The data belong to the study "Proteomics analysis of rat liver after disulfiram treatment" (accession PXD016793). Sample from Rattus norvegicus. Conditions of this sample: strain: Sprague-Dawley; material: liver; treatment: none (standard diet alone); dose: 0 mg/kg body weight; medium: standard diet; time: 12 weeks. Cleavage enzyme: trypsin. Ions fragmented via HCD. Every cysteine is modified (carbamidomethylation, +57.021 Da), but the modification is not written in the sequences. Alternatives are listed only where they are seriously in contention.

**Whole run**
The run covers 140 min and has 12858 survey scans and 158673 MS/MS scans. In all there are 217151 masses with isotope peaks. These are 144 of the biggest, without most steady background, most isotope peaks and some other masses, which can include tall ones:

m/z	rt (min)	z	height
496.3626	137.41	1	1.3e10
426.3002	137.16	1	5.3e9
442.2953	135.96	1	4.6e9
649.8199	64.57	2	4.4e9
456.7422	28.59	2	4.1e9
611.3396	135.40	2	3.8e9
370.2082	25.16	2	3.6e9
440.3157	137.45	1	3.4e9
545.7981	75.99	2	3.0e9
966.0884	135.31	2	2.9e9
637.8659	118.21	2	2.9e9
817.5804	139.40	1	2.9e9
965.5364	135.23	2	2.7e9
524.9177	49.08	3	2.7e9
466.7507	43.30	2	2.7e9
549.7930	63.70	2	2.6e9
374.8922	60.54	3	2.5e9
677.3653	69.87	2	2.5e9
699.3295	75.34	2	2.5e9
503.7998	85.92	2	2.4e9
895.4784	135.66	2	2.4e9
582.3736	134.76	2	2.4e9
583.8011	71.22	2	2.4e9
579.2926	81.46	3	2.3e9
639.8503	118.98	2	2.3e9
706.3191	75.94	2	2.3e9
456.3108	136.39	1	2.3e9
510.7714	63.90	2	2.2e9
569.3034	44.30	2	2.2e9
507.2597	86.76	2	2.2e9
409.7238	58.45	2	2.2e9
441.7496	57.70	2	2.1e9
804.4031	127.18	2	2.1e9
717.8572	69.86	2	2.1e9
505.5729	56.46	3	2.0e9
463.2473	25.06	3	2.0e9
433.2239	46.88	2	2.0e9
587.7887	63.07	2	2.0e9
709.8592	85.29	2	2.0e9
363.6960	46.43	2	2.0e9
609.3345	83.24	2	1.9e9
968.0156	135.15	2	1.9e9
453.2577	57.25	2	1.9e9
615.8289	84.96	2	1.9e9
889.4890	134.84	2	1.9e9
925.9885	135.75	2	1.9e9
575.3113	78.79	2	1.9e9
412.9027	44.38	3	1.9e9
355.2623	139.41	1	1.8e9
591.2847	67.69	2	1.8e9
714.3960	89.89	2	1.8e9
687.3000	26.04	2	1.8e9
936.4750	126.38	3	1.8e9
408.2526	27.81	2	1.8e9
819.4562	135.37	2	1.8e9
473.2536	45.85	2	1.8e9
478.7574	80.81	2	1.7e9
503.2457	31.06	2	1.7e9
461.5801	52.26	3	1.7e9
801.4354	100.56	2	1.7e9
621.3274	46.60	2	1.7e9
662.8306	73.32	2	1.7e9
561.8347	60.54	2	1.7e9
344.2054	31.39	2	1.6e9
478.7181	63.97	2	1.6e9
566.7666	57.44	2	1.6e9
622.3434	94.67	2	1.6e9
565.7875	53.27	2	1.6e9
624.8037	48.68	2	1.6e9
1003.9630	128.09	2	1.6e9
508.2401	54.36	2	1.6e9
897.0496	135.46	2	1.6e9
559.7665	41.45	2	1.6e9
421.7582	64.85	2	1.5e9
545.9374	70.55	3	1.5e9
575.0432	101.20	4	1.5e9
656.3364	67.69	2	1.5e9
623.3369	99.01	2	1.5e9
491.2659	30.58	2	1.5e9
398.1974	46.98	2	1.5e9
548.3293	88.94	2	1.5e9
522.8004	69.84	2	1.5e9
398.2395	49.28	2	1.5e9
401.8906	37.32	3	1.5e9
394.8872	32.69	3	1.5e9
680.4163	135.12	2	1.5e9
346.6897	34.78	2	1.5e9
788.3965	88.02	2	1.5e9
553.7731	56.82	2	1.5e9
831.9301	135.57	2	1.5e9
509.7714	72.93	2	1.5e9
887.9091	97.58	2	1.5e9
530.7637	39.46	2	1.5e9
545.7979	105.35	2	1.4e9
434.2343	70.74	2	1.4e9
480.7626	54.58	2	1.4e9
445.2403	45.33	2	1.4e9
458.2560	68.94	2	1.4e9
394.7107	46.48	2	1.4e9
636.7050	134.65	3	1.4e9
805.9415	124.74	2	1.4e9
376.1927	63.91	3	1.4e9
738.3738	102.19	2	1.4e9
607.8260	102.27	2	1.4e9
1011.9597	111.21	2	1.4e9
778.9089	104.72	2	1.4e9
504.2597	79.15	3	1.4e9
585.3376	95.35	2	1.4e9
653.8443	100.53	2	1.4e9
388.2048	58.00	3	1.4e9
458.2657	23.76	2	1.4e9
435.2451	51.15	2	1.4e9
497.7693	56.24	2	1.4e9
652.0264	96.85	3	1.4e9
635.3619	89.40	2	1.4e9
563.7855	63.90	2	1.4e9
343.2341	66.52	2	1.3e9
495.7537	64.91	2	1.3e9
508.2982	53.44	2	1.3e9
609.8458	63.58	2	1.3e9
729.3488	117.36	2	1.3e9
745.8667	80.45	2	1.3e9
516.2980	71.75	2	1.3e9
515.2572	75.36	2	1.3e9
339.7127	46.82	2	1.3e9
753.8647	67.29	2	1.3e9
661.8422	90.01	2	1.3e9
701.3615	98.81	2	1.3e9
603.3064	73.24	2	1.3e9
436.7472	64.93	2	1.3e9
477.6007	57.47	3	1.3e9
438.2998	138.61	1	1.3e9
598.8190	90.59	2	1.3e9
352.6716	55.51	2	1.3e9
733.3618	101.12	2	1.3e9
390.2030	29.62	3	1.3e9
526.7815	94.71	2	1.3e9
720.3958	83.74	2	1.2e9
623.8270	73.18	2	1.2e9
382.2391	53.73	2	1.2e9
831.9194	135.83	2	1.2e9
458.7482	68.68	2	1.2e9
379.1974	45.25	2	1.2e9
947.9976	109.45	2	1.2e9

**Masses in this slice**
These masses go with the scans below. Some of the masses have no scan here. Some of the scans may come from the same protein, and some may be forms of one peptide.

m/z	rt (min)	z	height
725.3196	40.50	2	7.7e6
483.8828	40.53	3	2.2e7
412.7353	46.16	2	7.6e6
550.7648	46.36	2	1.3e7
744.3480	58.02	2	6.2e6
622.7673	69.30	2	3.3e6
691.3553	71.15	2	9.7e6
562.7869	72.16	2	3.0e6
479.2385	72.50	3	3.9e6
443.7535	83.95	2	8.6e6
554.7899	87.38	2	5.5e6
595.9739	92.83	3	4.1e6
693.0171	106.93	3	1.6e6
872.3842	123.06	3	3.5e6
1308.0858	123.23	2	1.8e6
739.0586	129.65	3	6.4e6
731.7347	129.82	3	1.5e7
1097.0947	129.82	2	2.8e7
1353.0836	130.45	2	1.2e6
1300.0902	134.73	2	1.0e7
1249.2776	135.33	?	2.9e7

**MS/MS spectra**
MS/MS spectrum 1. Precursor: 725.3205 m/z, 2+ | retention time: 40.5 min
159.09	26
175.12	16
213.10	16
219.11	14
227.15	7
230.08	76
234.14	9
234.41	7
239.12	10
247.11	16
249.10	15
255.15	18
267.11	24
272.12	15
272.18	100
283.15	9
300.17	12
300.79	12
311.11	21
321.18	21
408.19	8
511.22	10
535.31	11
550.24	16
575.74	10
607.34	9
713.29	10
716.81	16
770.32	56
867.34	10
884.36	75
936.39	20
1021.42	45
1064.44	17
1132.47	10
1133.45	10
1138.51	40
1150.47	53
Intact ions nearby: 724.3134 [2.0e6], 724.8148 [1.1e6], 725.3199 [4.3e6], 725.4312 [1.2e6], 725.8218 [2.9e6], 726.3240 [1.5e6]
Explained peaks: [(272.18, "a2+"), (884.36, "y7+"), (770.32, "y6+"), (1150.47, "y9+"), (1021.42, "y8+"), (159.09, "immonium W"), (267.11, "internal-EH"), (550.24, "y4+"), (716.81, "precursor-NH3++"), (175.12, "y1+"), (249.10, "internal-EH-H2O"), (300.17, "b2+"), (713.29, "y5+"), (1132.47, "y9-H2O+"), (511.22, "y8++"), (867.34, "y7-NH3+"), (239.12, "internal-EH-CO"), (575.74, "y9++"), (1133.45, "y9-NH3+")]
Rank 1: WIEHNGYCQSR 99%

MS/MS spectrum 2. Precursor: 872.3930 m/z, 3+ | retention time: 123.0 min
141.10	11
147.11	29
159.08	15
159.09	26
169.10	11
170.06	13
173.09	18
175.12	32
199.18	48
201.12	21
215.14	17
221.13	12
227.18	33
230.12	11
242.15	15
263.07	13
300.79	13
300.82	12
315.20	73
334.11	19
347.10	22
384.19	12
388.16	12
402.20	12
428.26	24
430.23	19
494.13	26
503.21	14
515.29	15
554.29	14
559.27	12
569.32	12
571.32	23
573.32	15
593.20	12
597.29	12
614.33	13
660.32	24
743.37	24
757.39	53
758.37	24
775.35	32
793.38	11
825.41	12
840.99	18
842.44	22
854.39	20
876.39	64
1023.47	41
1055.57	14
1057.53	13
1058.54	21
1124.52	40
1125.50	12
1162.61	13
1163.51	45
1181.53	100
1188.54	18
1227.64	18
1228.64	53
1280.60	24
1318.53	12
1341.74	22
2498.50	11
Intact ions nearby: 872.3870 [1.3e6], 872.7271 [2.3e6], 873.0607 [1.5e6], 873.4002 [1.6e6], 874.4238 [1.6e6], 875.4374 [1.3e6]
Explained peaks: [(1181.53, "y11+"), (315.20, "y3+"), (876.39, "y8+"), (199.18, "a2+"), (1163.51, "y11-H2O+"), (1023.47, "y9+"), (1124.52, "y10+"), (227.18, "b2+"), (775.35, "y7+"), (147.11, "y1+"), (159.09, "immonium W"), (494.13, "internal-CADM(+15.99)"), (660.32, "y6+"), (743.37, "b6+"), (1280.60, "y12+"), (347.10, "internal-CAD"), (842.44, "b7+"), (201.12, "y2-NH3+"), (430.23, "y4+"), (334.11, "internal-ADM(+15.99)"), (1188.54, "b10+"), (159.08, "internal-GT"), (614.33, "b5+"), (263.07, "internal-DM(+15.99)"), (597.29, "b5-NH3+"), (559.27, "y5+"), (1318.53, "b11-NH3+"), (825.41, "b7-NH3+"), (388.16, "internal-SNW"), (169.10, "internal-PA"), (141.10, "internal-PA-CO")]
Rank 1: LLSNWEVCADM(+15.99)VGTFTDTEDPAK 99%

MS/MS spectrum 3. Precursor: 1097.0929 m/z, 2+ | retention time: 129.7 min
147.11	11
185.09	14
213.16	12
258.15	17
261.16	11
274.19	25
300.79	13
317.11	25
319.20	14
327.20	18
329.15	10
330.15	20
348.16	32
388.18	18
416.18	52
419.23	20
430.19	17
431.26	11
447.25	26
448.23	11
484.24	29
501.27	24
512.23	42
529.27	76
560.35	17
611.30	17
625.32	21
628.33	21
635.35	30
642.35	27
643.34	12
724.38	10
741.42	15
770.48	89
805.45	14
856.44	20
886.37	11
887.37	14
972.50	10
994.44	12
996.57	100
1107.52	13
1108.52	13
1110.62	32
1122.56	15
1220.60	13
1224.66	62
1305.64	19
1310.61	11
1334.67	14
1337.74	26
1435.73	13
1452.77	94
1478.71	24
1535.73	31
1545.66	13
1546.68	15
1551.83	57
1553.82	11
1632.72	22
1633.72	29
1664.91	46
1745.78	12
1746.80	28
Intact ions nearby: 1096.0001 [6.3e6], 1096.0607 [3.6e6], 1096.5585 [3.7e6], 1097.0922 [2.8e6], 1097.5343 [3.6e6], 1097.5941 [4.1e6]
Explained peaks: [(996.57, "y9+"), (1452.77, "y13+"), (770.48, "y7+"), (529.27, "b5+"), (1224.66, "y11+"), (1551.83, "y14+"), (416.18, "internal-SDNV"), (1664.91, "y15+"), (512.23, "b5-NH3+"), (1110.62, "y10+"), (642.35, "b6+"), (447.25, "y4+"), (1337.74, "y12+"), (317.11, "internal-SDN"), (501.27, "a5+"), (625.32, "b6-NH3+"), (856.44, "b8+"), (327.20, "internal-NVL"), (430.19, "b4+"), (560.35, "y5+"), (741.42, "b7+"), (319.20, "y3+"), (1435.73, "y13-NH3+"), (213.16, "internal-VL"), (147.11, "y1+"), (724.38, "b7-NH3+"), (329.15, "internal-DNV")]
Rank 1: ISDNVLVDINNPEPLIQTAK 99%

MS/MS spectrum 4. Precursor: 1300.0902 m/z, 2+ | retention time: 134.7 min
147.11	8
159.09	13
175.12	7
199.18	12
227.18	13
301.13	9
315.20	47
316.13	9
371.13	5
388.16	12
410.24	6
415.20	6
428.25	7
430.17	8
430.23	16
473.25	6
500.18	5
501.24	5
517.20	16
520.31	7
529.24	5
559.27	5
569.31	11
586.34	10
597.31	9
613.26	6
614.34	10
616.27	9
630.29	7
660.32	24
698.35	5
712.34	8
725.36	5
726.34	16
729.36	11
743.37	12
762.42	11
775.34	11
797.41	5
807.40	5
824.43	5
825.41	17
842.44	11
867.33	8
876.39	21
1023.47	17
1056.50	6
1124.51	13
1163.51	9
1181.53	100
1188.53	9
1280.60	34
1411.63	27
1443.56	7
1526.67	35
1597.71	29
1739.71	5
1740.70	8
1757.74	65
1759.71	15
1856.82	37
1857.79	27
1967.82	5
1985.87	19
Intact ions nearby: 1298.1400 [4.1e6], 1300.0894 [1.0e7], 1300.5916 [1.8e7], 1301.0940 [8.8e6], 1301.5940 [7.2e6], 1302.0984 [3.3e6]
Compared with scan 2, this peptide measures about 15.99 Da lighter. Recurring here: scan 2's y5+, y6+, y7+, y8+, y9+, y10+, y11+ and y12+.
Explained peaks: [(1181.53, "y11+"), (1757.74, "y16+"), (315.20, "y3+"), (1856.82, "y17+"), (1526.67, "y14+"), (1280.60, "y12+"), (1597.71, "y15+"), (1411.63, "y13+"), (660.32, "y6+"), (876.39, "y8+"), (1985.87, "y18+"), (1023.47, "y9+"), (825.41, "b7-NH3+"), (726.34, "b6-NH3+"), (430.23, "y4+"), (517.20, "internal-SNWE"), (159.09, "immonium W"), (227.18, "b2+"), (1124.51, "y10+"), (388.16, "internal-SNW"), (743.37, "b6+"), (199.18, "a2+"), (842.44, "b7+"), (775.34, "y7+"), (614.34, "b5+"), (586.34, "a5+"), (316.13, "internal-WE"), (597.31, "b5-NH3+"), (1163.51, "y11-H2O+"), (1188.53, "b10+"), (301.13, "internal-NW"), (147.11, "y1+"), (430.17, "internal-NWE"), (1740.70, "y16-NH3+"), (428.25, "b4+"), (415.20, "internal-WEV"), (1056.50, "b9-NH3+"), (410.24, "b4-H2O+"), (1739.71, "y16-H2O+"), (559.27, "y5+"), (501.24, "internal-LSNW"), (1967.82, "y18-H2O+"), (725.36, "b6-H2O+"), (824.43, "b7-H2O+"), (529.24, "internal-NWEV")]
Rank 1: LLSNWEVCADMVGTFTDTEDPAK 99%

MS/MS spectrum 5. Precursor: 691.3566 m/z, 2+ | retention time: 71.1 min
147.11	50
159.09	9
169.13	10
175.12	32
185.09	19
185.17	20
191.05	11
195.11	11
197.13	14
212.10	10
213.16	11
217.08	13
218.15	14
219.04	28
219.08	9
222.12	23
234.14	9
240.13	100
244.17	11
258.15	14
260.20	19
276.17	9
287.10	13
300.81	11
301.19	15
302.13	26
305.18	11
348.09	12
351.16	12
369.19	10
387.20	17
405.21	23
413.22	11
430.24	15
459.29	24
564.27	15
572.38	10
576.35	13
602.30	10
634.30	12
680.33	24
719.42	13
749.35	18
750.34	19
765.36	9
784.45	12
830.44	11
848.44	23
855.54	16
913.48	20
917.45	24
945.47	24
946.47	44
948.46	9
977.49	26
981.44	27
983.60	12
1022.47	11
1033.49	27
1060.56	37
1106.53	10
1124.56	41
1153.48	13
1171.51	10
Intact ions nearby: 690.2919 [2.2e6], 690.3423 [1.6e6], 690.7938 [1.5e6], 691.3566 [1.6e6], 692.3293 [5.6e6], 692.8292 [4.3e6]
Explained peaks: [(240.13, "b2-H2O+"), (147.11, "y1+"), (1124.56, "y9+"), (1060.56, "y9-CH4SO+"), (977.49, "y8+"), (459.29, "y4+"), (405.21, "b3+"), (848.44, "y7+"), (260.20, "y2+"), (387.20, "b3-H2O+"), (258.15, "b2+"), (719.42, "y6+"), (830.44, "y7-H2O+"), (572.38, "y5+")]
Rank 1: EKFEEM(+15.99)IAQIK 99%

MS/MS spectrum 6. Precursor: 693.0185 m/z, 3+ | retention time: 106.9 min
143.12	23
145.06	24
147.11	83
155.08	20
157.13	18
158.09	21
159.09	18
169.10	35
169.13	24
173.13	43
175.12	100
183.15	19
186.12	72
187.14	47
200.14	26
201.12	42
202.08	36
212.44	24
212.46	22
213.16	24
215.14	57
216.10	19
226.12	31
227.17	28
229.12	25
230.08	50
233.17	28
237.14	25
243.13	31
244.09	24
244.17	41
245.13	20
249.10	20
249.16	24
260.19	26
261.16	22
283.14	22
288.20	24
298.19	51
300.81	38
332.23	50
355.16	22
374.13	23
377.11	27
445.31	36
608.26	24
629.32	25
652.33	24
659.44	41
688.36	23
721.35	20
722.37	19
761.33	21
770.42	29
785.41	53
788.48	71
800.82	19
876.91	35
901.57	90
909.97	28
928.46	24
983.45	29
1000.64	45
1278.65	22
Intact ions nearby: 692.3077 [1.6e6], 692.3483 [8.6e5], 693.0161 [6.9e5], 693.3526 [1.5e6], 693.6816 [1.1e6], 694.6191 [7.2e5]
Explained peaks: [(901.57, "y8+"), (147.11, "y1+"), (788.48, "y7+"), (332.23, "y3+"), (1000.64, "y9+"), (659.44, "y6+"), (445.31, "y4+"), (770.42, "y13-NH3++"), (909.97, "y15++"), (377.11, "internal-NDM(+15.99)"), (145.06, "b2+"), (374.13, "b4+")]
Rank 1: GSNDM(+15.99)QYQHVIETLIGKK 99%

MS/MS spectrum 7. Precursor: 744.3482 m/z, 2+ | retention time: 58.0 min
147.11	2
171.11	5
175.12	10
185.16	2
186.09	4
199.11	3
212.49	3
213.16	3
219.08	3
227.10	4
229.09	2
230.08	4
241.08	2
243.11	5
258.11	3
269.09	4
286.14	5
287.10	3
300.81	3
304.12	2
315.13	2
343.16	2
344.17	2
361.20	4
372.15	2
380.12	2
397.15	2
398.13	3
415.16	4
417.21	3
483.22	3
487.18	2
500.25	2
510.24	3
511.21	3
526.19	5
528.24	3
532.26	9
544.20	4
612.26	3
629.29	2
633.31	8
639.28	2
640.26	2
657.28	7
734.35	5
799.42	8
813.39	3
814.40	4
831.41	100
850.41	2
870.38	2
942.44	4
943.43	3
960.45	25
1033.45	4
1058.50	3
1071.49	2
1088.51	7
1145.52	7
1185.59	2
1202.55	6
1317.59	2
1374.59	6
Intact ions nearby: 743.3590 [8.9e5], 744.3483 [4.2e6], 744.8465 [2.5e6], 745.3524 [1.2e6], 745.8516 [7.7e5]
Explained peaks: [(831.41, "y7+"), (960.45, "y8+"), (175.12, "y1+"), (532.26, "y4+"), (633.31, "y5+"), (1145.52, "y10+"), (657.28, "b7+"), (1088.51, "y9+"), (1202.55, "y11+"), (1374.59, "y13+"), (243.11, "internal-GGQ"), (286.14, "b3+"), (734.35, "y6+"), (171.11, "b2+"), (942.44, "y8-H2O+"), (227.10, "internal-EP"), (230.08, "internal-GDG"), (361.20, "y2+"), (814.40, "y7-NH3+"), (186.09, "internal-GQ"), (258.11, "internal-QE"), (199.11, "internal-PT"), (287.10, "internal-GDGG"), (528.24, "b6+"), (813.39, "y7-H2O+"), (511.21, "b6-NH3+"), (943.43, "y8-NH3+"), (639.28, "b7-H2O+"), (1317.59, "y12+"), (500.25, "a6+"), (344.17, "y2-NH3+"), (343.16, "b4+"), (629.29, "a7+"), (315.13, "internal-GQE"), (640.26, "b7-NH3+"), (1071.49, "y9-NH3+")]
Rank 1: IGDGGQEPTTGNWR 99%

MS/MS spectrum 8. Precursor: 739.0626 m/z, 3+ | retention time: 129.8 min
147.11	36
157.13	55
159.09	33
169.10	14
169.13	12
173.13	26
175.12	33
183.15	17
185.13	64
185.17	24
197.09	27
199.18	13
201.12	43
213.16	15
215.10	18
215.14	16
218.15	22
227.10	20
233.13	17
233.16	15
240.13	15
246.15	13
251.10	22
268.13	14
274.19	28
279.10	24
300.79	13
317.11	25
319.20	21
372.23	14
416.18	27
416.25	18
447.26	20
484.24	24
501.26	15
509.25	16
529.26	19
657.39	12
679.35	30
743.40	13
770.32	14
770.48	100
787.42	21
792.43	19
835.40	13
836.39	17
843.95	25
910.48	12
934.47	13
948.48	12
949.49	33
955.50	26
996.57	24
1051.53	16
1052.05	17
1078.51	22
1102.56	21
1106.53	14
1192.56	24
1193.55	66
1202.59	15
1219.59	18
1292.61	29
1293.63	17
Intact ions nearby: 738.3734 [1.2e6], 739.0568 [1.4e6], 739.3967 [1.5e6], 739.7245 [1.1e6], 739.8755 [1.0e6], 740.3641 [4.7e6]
Against scan 3, the neutral mass is about 21.99 Da heavier. The peaks in common include scan 3's b5+, y1+, y3+, y4+, y7+ and y9+.
Explained peaks: [(770.48, "y7+"), (201.12, "b2+"), (147.11, "y1+"), (416.18, "internal-SDNV"), (173.13, "a2+"), (843.95, "y15++"), (317.11, "internal-SDN"), (996.57, "y9+"), (218.15, "y2+"), (319.20, "y3+"), (787.42, "y14++"), (447.26, "y4+"), (529.26, "b5+"), (1219.59, "b11+"), (1051.53, "y19++"), (501.26, "a5+"), (1202.59, "b11-NH3+")]
Rank 1: ISDNVLVDINNPEPLIQTAK and a sodium ion in place of a proton (+21.982 Da), position not fixed by the fragments 90%

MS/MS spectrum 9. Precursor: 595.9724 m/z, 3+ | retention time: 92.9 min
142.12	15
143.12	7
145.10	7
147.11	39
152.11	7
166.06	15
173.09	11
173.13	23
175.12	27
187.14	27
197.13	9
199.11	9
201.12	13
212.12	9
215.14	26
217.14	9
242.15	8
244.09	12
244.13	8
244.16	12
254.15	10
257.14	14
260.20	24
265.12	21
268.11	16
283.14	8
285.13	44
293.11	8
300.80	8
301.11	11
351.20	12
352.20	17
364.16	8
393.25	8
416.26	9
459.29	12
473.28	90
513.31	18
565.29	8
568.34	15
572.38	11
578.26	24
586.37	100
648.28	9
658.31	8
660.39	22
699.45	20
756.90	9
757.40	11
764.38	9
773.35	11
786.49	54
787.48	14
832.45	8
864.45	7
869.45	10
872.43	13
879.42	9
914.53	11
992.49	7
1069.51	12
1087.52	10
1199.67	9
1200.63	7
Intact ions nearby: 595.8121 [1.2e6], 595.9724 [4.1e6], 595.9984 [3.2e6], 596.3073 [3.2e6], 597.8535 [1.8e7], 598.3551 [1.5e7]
Against scan 5, this peptide measures about 404.20 Da heavier. Shared peaks include scan 5's y1+, y2+, y4+ and y5+.
Explained peaks: [(147.11, "y1+"), (260.20, "y2+"), (265.12, "a2+"), (459.29, "y4+"), (572.38, "y5+"), (293.11, "b2+"), (832.45, "y7+")]
Rank 1: YEKEKFEEMIAQIK 90%

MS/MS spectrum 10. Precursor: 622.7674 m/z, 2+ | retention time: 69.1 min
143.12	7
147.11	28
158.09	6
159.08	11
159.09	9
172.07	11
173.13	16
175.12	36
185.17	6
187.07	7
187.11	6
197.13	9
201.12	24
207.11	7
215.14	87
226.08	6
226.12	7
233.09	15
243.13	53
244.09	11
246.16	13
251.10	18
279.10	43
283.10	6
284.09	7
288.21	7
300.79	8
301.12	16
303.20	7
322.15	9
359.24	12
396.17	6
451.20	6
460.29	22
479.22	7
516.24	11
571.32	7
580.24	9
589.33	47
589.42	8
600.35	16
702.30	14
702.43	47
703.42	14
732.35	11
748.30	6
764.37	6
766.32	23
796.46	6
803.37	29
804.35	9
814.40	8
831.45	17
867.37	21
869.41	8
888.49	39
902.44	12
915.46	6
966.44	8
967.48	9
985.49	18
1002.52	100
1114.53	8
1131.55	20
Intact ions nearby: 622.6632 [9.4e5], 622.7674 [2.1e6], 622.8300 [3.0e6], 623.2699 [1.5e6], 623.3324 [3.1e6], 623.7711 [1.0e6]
Explained peaks: [(279.10, "b2+"), (175.12, "y1+"), (803.37, "y6-CH4SO+"), (766.32, "y5+"), (867.37, "y6+"), (251.10, "a2+"), (902.44, "y7-CH4SO+"), (516.24, "y4-CH4SO+"), (580.24, "y4+"), (159.09, "immonium W"), (322.15, "y2+"), (966.44, "y7+"), (479.22, "b4+"), (748.30, "y5-H2O+"), (158.09, "y1-NH3+"), (451.20, "y3+")]
Rank 1: YDVTWEEM(+15.99)R 99%
Probable co-eluting peptide: LENGEIETIAR [z=2] - b2+ 243.13, y2+ 246.16, y3+ 359.24, y4+ 460.29, y5+ 589.33, y7+ 831.45, y9+ 1002.52

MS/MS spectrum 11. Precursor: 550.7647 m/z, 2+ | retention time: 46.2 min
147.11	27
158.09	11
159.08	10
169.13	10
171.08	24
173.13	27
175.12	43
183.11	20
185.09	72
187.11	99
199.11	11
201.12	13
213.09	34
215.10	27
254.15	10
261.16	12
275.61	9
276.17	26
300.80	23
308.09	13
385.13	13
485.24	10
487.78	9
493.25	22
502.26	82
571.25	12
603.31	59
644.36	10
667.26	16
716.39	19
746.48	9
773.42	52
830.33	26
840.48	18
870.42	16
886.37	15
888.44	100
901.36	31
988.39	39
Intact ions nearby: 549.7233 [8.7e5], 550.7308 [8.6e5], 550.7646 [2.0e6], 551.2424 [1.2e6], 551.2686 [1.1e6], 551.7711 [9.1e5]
Explained peaks: [(888.44, "y8+"), (502.26, "y4+"), (185.09, "a2+"), (603.31, "y5+"), (773.42, "y7+"), (175.12, "y1+"), (213.09, "b2+"), (276.17, "y2+"), (493.25, "y9++"), (716.39, "y6+"), (870.42, "y8-H2O+"), (385.13, "b4+"), (199.11, "internal-TP"), (158.09, "y1-NH3+")]
Rank 1: DPN(+0.98)GLTPETR 99%

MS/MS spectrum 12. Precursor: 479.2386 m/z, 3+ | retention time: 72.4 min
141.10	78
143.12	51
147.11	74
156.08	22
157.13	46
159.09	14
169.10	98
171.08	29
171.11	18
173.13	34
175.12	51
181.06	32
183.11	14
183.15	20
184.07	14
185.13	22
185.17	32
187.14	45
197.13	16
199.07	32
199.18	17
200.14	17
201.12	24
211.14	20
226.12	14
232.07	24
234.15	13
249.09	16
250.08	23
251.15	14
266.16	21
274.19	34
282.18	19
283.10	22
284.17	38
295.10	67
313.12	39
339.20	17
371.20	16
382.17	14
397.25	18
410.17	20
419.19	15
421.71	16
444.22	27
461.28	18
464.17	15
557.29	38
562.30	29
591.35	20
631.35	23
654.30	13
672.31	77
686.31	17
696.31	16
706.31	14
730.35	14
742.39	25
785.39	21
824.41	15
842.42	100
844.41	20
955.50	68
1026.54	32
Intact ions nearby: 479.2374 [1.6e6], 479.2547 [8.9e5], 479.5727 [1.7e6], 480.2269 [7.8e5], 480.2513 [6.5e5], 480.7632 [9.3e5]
Explained peaks: [(842.42, "y7+"), (169.10, "internal-PA"), (141.10, "internal-PA-CO"), (672.31, "y5+"), (147.11, "y1+"), (955.50, "y8+"), (295.10, "b3-H2O+"), (143.12, "internal-LG-CO"), (157.13, "internal-AL-CO"), (313.12, "b3+"), (557.29, "y4+"), (284.17, "y2+"), (1026.54, "y9+"), (181.06, "b2-H2O+"), (199.07, "b2+"), (562.30, "y10++"), (171.08, "a2+"), (185.13, "internal-AL"), (266.16, "y2-H2O+"), (785.39, "y6+"), (410.17, "b4+"), (282.18, "internal-PAL"), (171.11, "internal-LG"), (397.25, "y3+"), (339.20, "internal-PALG"), (421.71, "y7++"), (464.17, "b5-NH3+"), (824.41, "y7-H2O+"), (382.17, "a4+"), (654.30, "y5-H2O+")]
Rank 1: (-18.01)-ESNPALGIDCLHK 75%

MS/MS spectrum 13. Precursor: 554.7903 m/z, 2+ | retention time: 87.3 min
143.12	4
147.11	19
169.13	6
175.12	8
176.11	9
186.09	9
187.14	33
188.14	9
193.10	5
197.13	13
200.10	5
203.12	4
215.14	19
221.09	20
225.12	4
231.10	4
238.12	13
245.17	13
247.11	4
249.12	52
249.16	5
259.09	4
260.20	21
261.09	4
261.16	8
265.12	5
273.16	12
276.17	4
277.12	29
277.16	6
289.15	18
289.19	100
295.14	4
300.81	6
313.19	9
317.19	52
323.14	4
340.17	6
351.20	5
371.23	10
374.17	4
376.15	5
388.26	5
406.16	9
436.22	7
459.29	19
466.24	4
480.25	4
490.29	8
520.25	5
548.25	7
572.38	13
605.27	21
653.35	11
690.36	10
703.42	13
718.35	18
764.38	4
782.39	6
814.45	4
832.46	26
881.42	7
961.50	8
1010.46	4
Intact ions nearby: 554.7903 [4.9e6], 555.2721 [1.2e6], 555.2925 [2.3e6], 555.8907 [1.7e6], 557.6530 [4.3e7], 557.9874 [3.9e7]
Compared with scan 9, this peptide measures about 677.33 Da lighter. Shared peaks include that scan's y1+, y2+, y4+, y5+ and y7+.
Explained peaks: [(249.12, "a2+"), (277.12, "b2+"), (832.46, "y7+"), (260.20, "y2+"), (459.29, "y4+"), (147.11, "y1+"), (572.38, "y5+"), (703.42, "y6+"), (371.23, "y3-NH3+"), (406.16, "b3+"), (313.19, "internal-IAQ"), (961.50, "y8+"), (388.26, "y3+"), (814.45, "y7-H2O+"), (374.17, "internal-EMI")]
Rank 1: FEEMIAQIK 99%

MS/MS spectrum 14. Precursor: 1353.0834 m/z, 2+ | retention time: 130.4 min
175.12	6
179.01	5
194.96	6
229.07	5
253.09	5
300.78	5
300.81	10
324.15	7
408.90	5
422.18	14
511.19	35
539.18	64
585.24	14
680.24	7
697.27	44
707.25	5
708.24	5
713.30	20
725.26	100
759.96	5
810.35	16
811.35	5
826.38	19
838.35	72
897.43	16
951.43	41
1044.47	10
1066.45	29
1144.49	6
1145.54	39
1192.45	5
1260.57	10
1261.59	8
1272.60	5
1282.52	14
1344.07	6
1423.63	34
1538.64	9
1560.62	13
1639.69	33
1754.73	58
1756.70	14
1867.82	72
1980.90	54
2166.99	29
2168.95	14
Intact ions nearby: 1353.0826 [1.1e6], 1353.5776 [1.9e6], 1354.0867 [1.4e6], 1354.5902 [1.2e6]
Explained peaks: [(725.26, "b6+"), (838.35, "b7+"), (1867.82, "y15+"), (539.18, "b5+"), (1754.73, "y14+"), (1980.90, "y16+"), (697.27, "a6+"), (951.43, "b8+"), (1145.54, "y9+"), (511.19, "a5+"), (1423.63, "y11+"), (1639.69, "y13+"), (2166.99, "y17+"), (1066.45, "b9+"), (713.30, "y5+"), (826.38, "y6+"), (810.35, "a7+"), (897.43, "y7+"), (422.18, "y3+"), (1282.52, "b11+"), (585.24, "y4+"), (1560.62, "b13+"), (1260.57, "y10+"), (1044.47, "y8+"), (1538.64, "y12+"), (324.15, "internal-HW"), (1344.07, "precursor-H2O++"), (175.12, "y1+"), (811.35, "y13-H2O++"), (253.09, "internal-DH"), (708.24, "b6-NH3+"), (707.25, "b6-H2O+")]
Rank 1: GNDDHWIIDTDYDTFALQYSCR 99%

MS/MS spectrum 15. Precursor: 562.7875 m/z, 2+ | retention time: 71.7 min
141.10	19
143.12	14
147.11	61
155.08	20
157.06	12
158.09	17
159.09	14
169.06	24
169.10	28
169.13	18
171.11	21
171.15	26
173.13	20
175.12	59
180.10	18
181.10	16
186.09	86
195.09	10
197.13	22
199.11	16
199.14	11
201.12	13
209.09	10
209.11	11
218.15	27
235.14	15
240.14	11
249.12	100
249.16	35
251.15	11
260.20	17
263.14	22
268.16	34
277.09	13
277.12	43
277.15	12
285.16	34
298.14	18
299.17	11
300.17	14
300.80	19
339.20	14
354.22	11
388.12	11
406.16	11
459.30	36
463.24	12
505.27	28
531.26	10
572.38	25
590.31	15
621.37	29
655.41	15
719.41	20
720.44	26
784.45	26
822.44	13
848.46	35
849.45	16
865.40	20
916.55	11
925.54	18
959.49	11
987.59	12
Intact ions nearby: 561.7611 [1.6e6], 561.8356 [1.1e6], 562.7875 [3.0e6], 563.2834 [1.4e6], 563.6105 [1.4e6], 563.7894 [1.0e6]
Compared with scan 13, this peptide measures about 15.99 Da heavier. Recurring here: that scan's b2+, b3+, y1+, y2+, y4+ and y5+. Shifted by that mass: scan 13's y6+ to 719.41, y7+ to 848.46.
Explained peaks: [(249.12, "a2+"), (147.11, "y1+"), (277.12, "b2+"), (459.30, "y4+"), (848.46, "y7+"), (784.45, "y7-CH4SO+"), (572.38, "y5+"), (719.41, "y6+"), (260.20, "y2+"), (655.41, "y6-CH4SO+"), (406.16, "b3+"), (959.49, "y8-H2O+")]
Rank 1: FEEM(+15.99)IAQIK 99%

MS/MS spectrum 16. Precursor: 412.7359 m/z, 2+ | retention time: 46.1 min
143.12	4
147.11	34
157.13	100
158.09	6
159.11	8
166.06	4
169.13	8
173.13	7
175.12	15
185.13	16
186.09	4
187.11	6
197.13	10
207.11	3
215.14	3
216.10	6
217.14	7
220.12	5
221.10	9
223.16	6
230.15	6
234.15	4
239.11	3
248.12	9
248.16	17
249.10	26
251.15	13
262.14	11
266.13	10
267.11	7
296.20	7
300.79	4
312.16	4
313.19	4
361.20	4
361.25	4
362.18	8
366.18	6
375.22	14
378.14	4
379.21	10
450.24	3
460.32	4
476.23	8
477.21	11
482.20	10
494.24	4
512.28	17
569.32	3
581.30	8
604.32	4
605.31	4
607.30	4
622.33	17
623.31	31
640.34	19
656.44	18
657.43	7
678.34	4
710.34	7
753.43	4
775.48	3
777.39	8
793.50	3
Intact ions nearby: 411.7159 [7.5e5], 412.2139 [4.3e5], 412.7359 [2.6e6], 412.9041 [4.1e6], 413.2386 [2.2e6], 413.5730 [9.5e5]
Explained peaks: [(157.13, "a2+"), (147.11, "y1+"), (623.31, "y5-NH3+"), (640.34, "y5+"), (512.28, "y4+"), (622.33, "y5-H2O+"), (185.13, "b2+"), (375.22, "y3+"), (251.15, "internal-HL"), (262.14, "y2+"), (379.21, "internal-IQH"), (266.13, "internal-QH"), (366.18, "internal-HLD"), (223.16, "internal-HL-CO"), (753.43, "y6+"), (312.16, "y5-NH3++"), (494.24, "internal-QHLD"), (313.19, "b3+"), (450.24, "b4+")]
Rank 1: AIQHLDK 99%

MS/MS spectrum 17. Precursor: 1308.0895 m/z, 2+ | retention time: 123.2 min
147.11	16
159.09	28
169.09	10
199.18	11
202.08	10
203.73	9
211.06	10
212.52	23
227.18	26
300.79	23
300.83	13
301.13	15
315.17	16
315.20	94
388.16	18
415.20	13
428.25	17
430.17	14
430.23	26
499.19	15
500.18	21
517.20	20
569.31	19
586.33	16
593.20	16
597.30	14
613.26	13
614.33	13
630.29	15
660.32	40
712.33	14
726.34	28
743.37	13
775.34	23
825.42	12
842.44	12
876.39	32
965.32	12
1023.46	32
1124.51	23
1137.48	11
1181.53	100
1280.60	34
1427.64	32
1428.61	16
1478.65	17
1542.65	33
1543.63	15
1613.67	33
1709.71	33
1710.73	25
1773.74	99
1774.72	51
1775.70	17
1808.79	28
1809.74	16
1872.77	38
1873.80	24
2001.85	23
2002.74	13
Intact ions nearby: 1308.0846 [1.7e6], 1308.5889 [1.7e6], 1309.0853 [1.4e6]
Same neutral mass as scan 2, in a different charge state and at about the same time. The peaks in common include scan 2's y4+, y6+, y7+, y8+, y9+, y10+, y11+ and y12+.
Explained peaks: [(1181.53, "y11+"), (1773.74, "y16+"), (315.20, "y3+"), (660.32, "y6+"), (1872.77, "y17+"), (1280.60, "y12+"), (1542.65, "y14+"), (1613.67, "y15+"), (1427.64, "y13+"), (876.39, "y8+"), (1023.46, "y9+"), (726.34, "b6-NH3+"), (159.09, "immonium W"), (1808.79, "y17-CH4SO+"), (430.23, "y4+"), (227.18, "b2+"), (1124.51, "y10+"), (775.34, "y7+"), (2001.85, "y18+"), (517.20, "internal-SNWE"), (388.16, "internal-SNW"), (428.25, "b4+"), (147.11, "y1+"), (586.33, "a5+"), (315.17, "internal-LSN"), (301.13, "internal-NW"), (597.30, "b5-NH3+"), (430.17, "internal-NWE"), (614.33, "b5+"), (415.20, "internal-WEV"), (743.37, "b6+"), (825.42, "b7-NH3+"), (842.44, "b7+"), (199.18, "a2+")]
Rank 1: LLSNWEVCADM(+15.99)VGTFTDTEDPAK 99%

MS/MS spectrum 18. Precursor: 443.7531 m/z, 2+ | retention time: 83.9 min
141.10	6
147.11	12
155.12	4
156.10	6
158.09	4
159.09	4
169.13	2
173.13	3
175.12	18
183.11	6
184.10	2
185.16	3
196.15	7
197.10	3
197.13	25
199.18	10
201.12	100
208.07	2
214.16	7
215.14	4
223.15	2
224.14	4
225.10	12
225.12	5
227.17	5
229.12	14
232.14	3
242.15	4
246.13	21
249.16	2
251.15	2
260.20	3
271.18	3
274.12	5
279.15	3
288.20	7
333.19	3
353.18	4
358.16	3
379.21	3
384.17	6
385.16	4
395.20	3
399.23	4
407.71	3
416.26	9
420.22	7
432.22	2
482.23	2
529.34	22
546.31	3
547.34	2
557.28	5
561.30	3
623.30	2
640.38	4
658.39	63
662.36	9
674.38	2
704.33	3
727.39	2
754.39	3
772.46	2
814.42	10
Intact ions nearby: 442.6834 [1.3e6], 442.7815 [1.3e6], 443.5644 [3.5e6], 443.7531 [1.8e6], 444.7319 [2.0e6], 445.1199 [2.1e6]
Explained peaks: [(201.12, "a2+"), (658.39, "y5+"), (529.34, "y4+"), (175.12, "y1+"), (229.12, "b2+"), (416.26, "y3+"), (288.20, "y2+"), (214.16, "internal-LQ-CO"), (158.09, "y1-NH3+"), (640.38, "y5-H2O+"), (242.15, "internal-LQ"), (399.23, "y3-NH3+"), (358.16, "b3+"), (271.18, "y2-NH3+")]
Rank 1: DIELQIR 80%

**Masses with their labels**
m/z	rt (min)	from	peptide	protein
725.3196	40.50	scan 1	WIEHNGYCQSR	Rbp4
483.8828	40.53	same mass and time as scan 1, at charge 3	WIEHNGYCQSR	Rbp4
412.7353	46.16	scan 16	AIQHLDK	Cct5
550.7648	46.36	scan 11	DPN(+0.98)GLTPETR	Rbp4
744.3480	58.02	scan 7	IGDGGQEPTTGNWR	Dnm1l
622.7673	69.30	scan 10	YDVTWEEM(+15.99)R	Emc2
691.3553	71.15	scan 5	EKFEEM(+15.99)IAQIK	Cct5
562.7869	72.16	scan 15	FEEM(+15.99)IAQIK	Cct5
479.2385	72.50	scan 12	(-18.01)-ESNPALGIDCLHK (uncertain)	Cct5, if the peptide is right
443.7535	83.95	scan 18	DIELQIR (uncertain)	Dnm1l, if the peptide is right
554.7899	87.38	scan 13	FEEMIAQIK	Cct5
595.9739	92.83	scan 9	YEKEKFEEMIAQIK	Cct5
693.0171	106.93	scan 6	GSNDM(+15.99)QYQHVIETLIGKK	Cct5
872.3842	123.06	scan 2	LLSNWEVCADM(+15.99)VGTFTDTEDPAK	Rbp4
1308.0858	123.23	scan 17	LLSNWEVCADM(+15.99)VGTFTDTEDPAK	Rbp4
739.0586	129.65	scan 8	ISDNVLVDINNPEPLIQTAK and a sodium ion in place of a proton (+21.982 Da), position not fixed by the fragments	Cct5
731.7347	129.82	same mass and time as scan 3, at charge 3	ISDNVLVDINNPEPLIQTAK	Cct5
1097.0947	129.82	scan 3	ISDNVLVDINNPEPLIQTAK	Cct5
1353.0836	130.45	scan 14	GNDDHWIIDTDYDTFALQYSCR	Rbp4
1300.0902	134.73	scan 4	LLSNWEVCADMVGTFTDTEDPAK	Rbp4
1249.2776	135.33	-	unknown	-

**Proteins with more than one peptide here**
- Scans 1, 2, 4, 11, 14 and 17: 4 peptides of Retinol-binding protein 4 (Rbp4, P04916). These scans cover residues 81-103, 118-139, 158-167 and 185-195 of its 201 residues.
- Scans 3, 5, 6, 8, 9, 13, 15 and 16: 6 peptides of T-complex protein 1 subunit epsilon (Cct5, Q68FQ0). These scans cover residues 144-170, 280-293 and 497-514 of its 541 residues. Scan 12 may belong here too.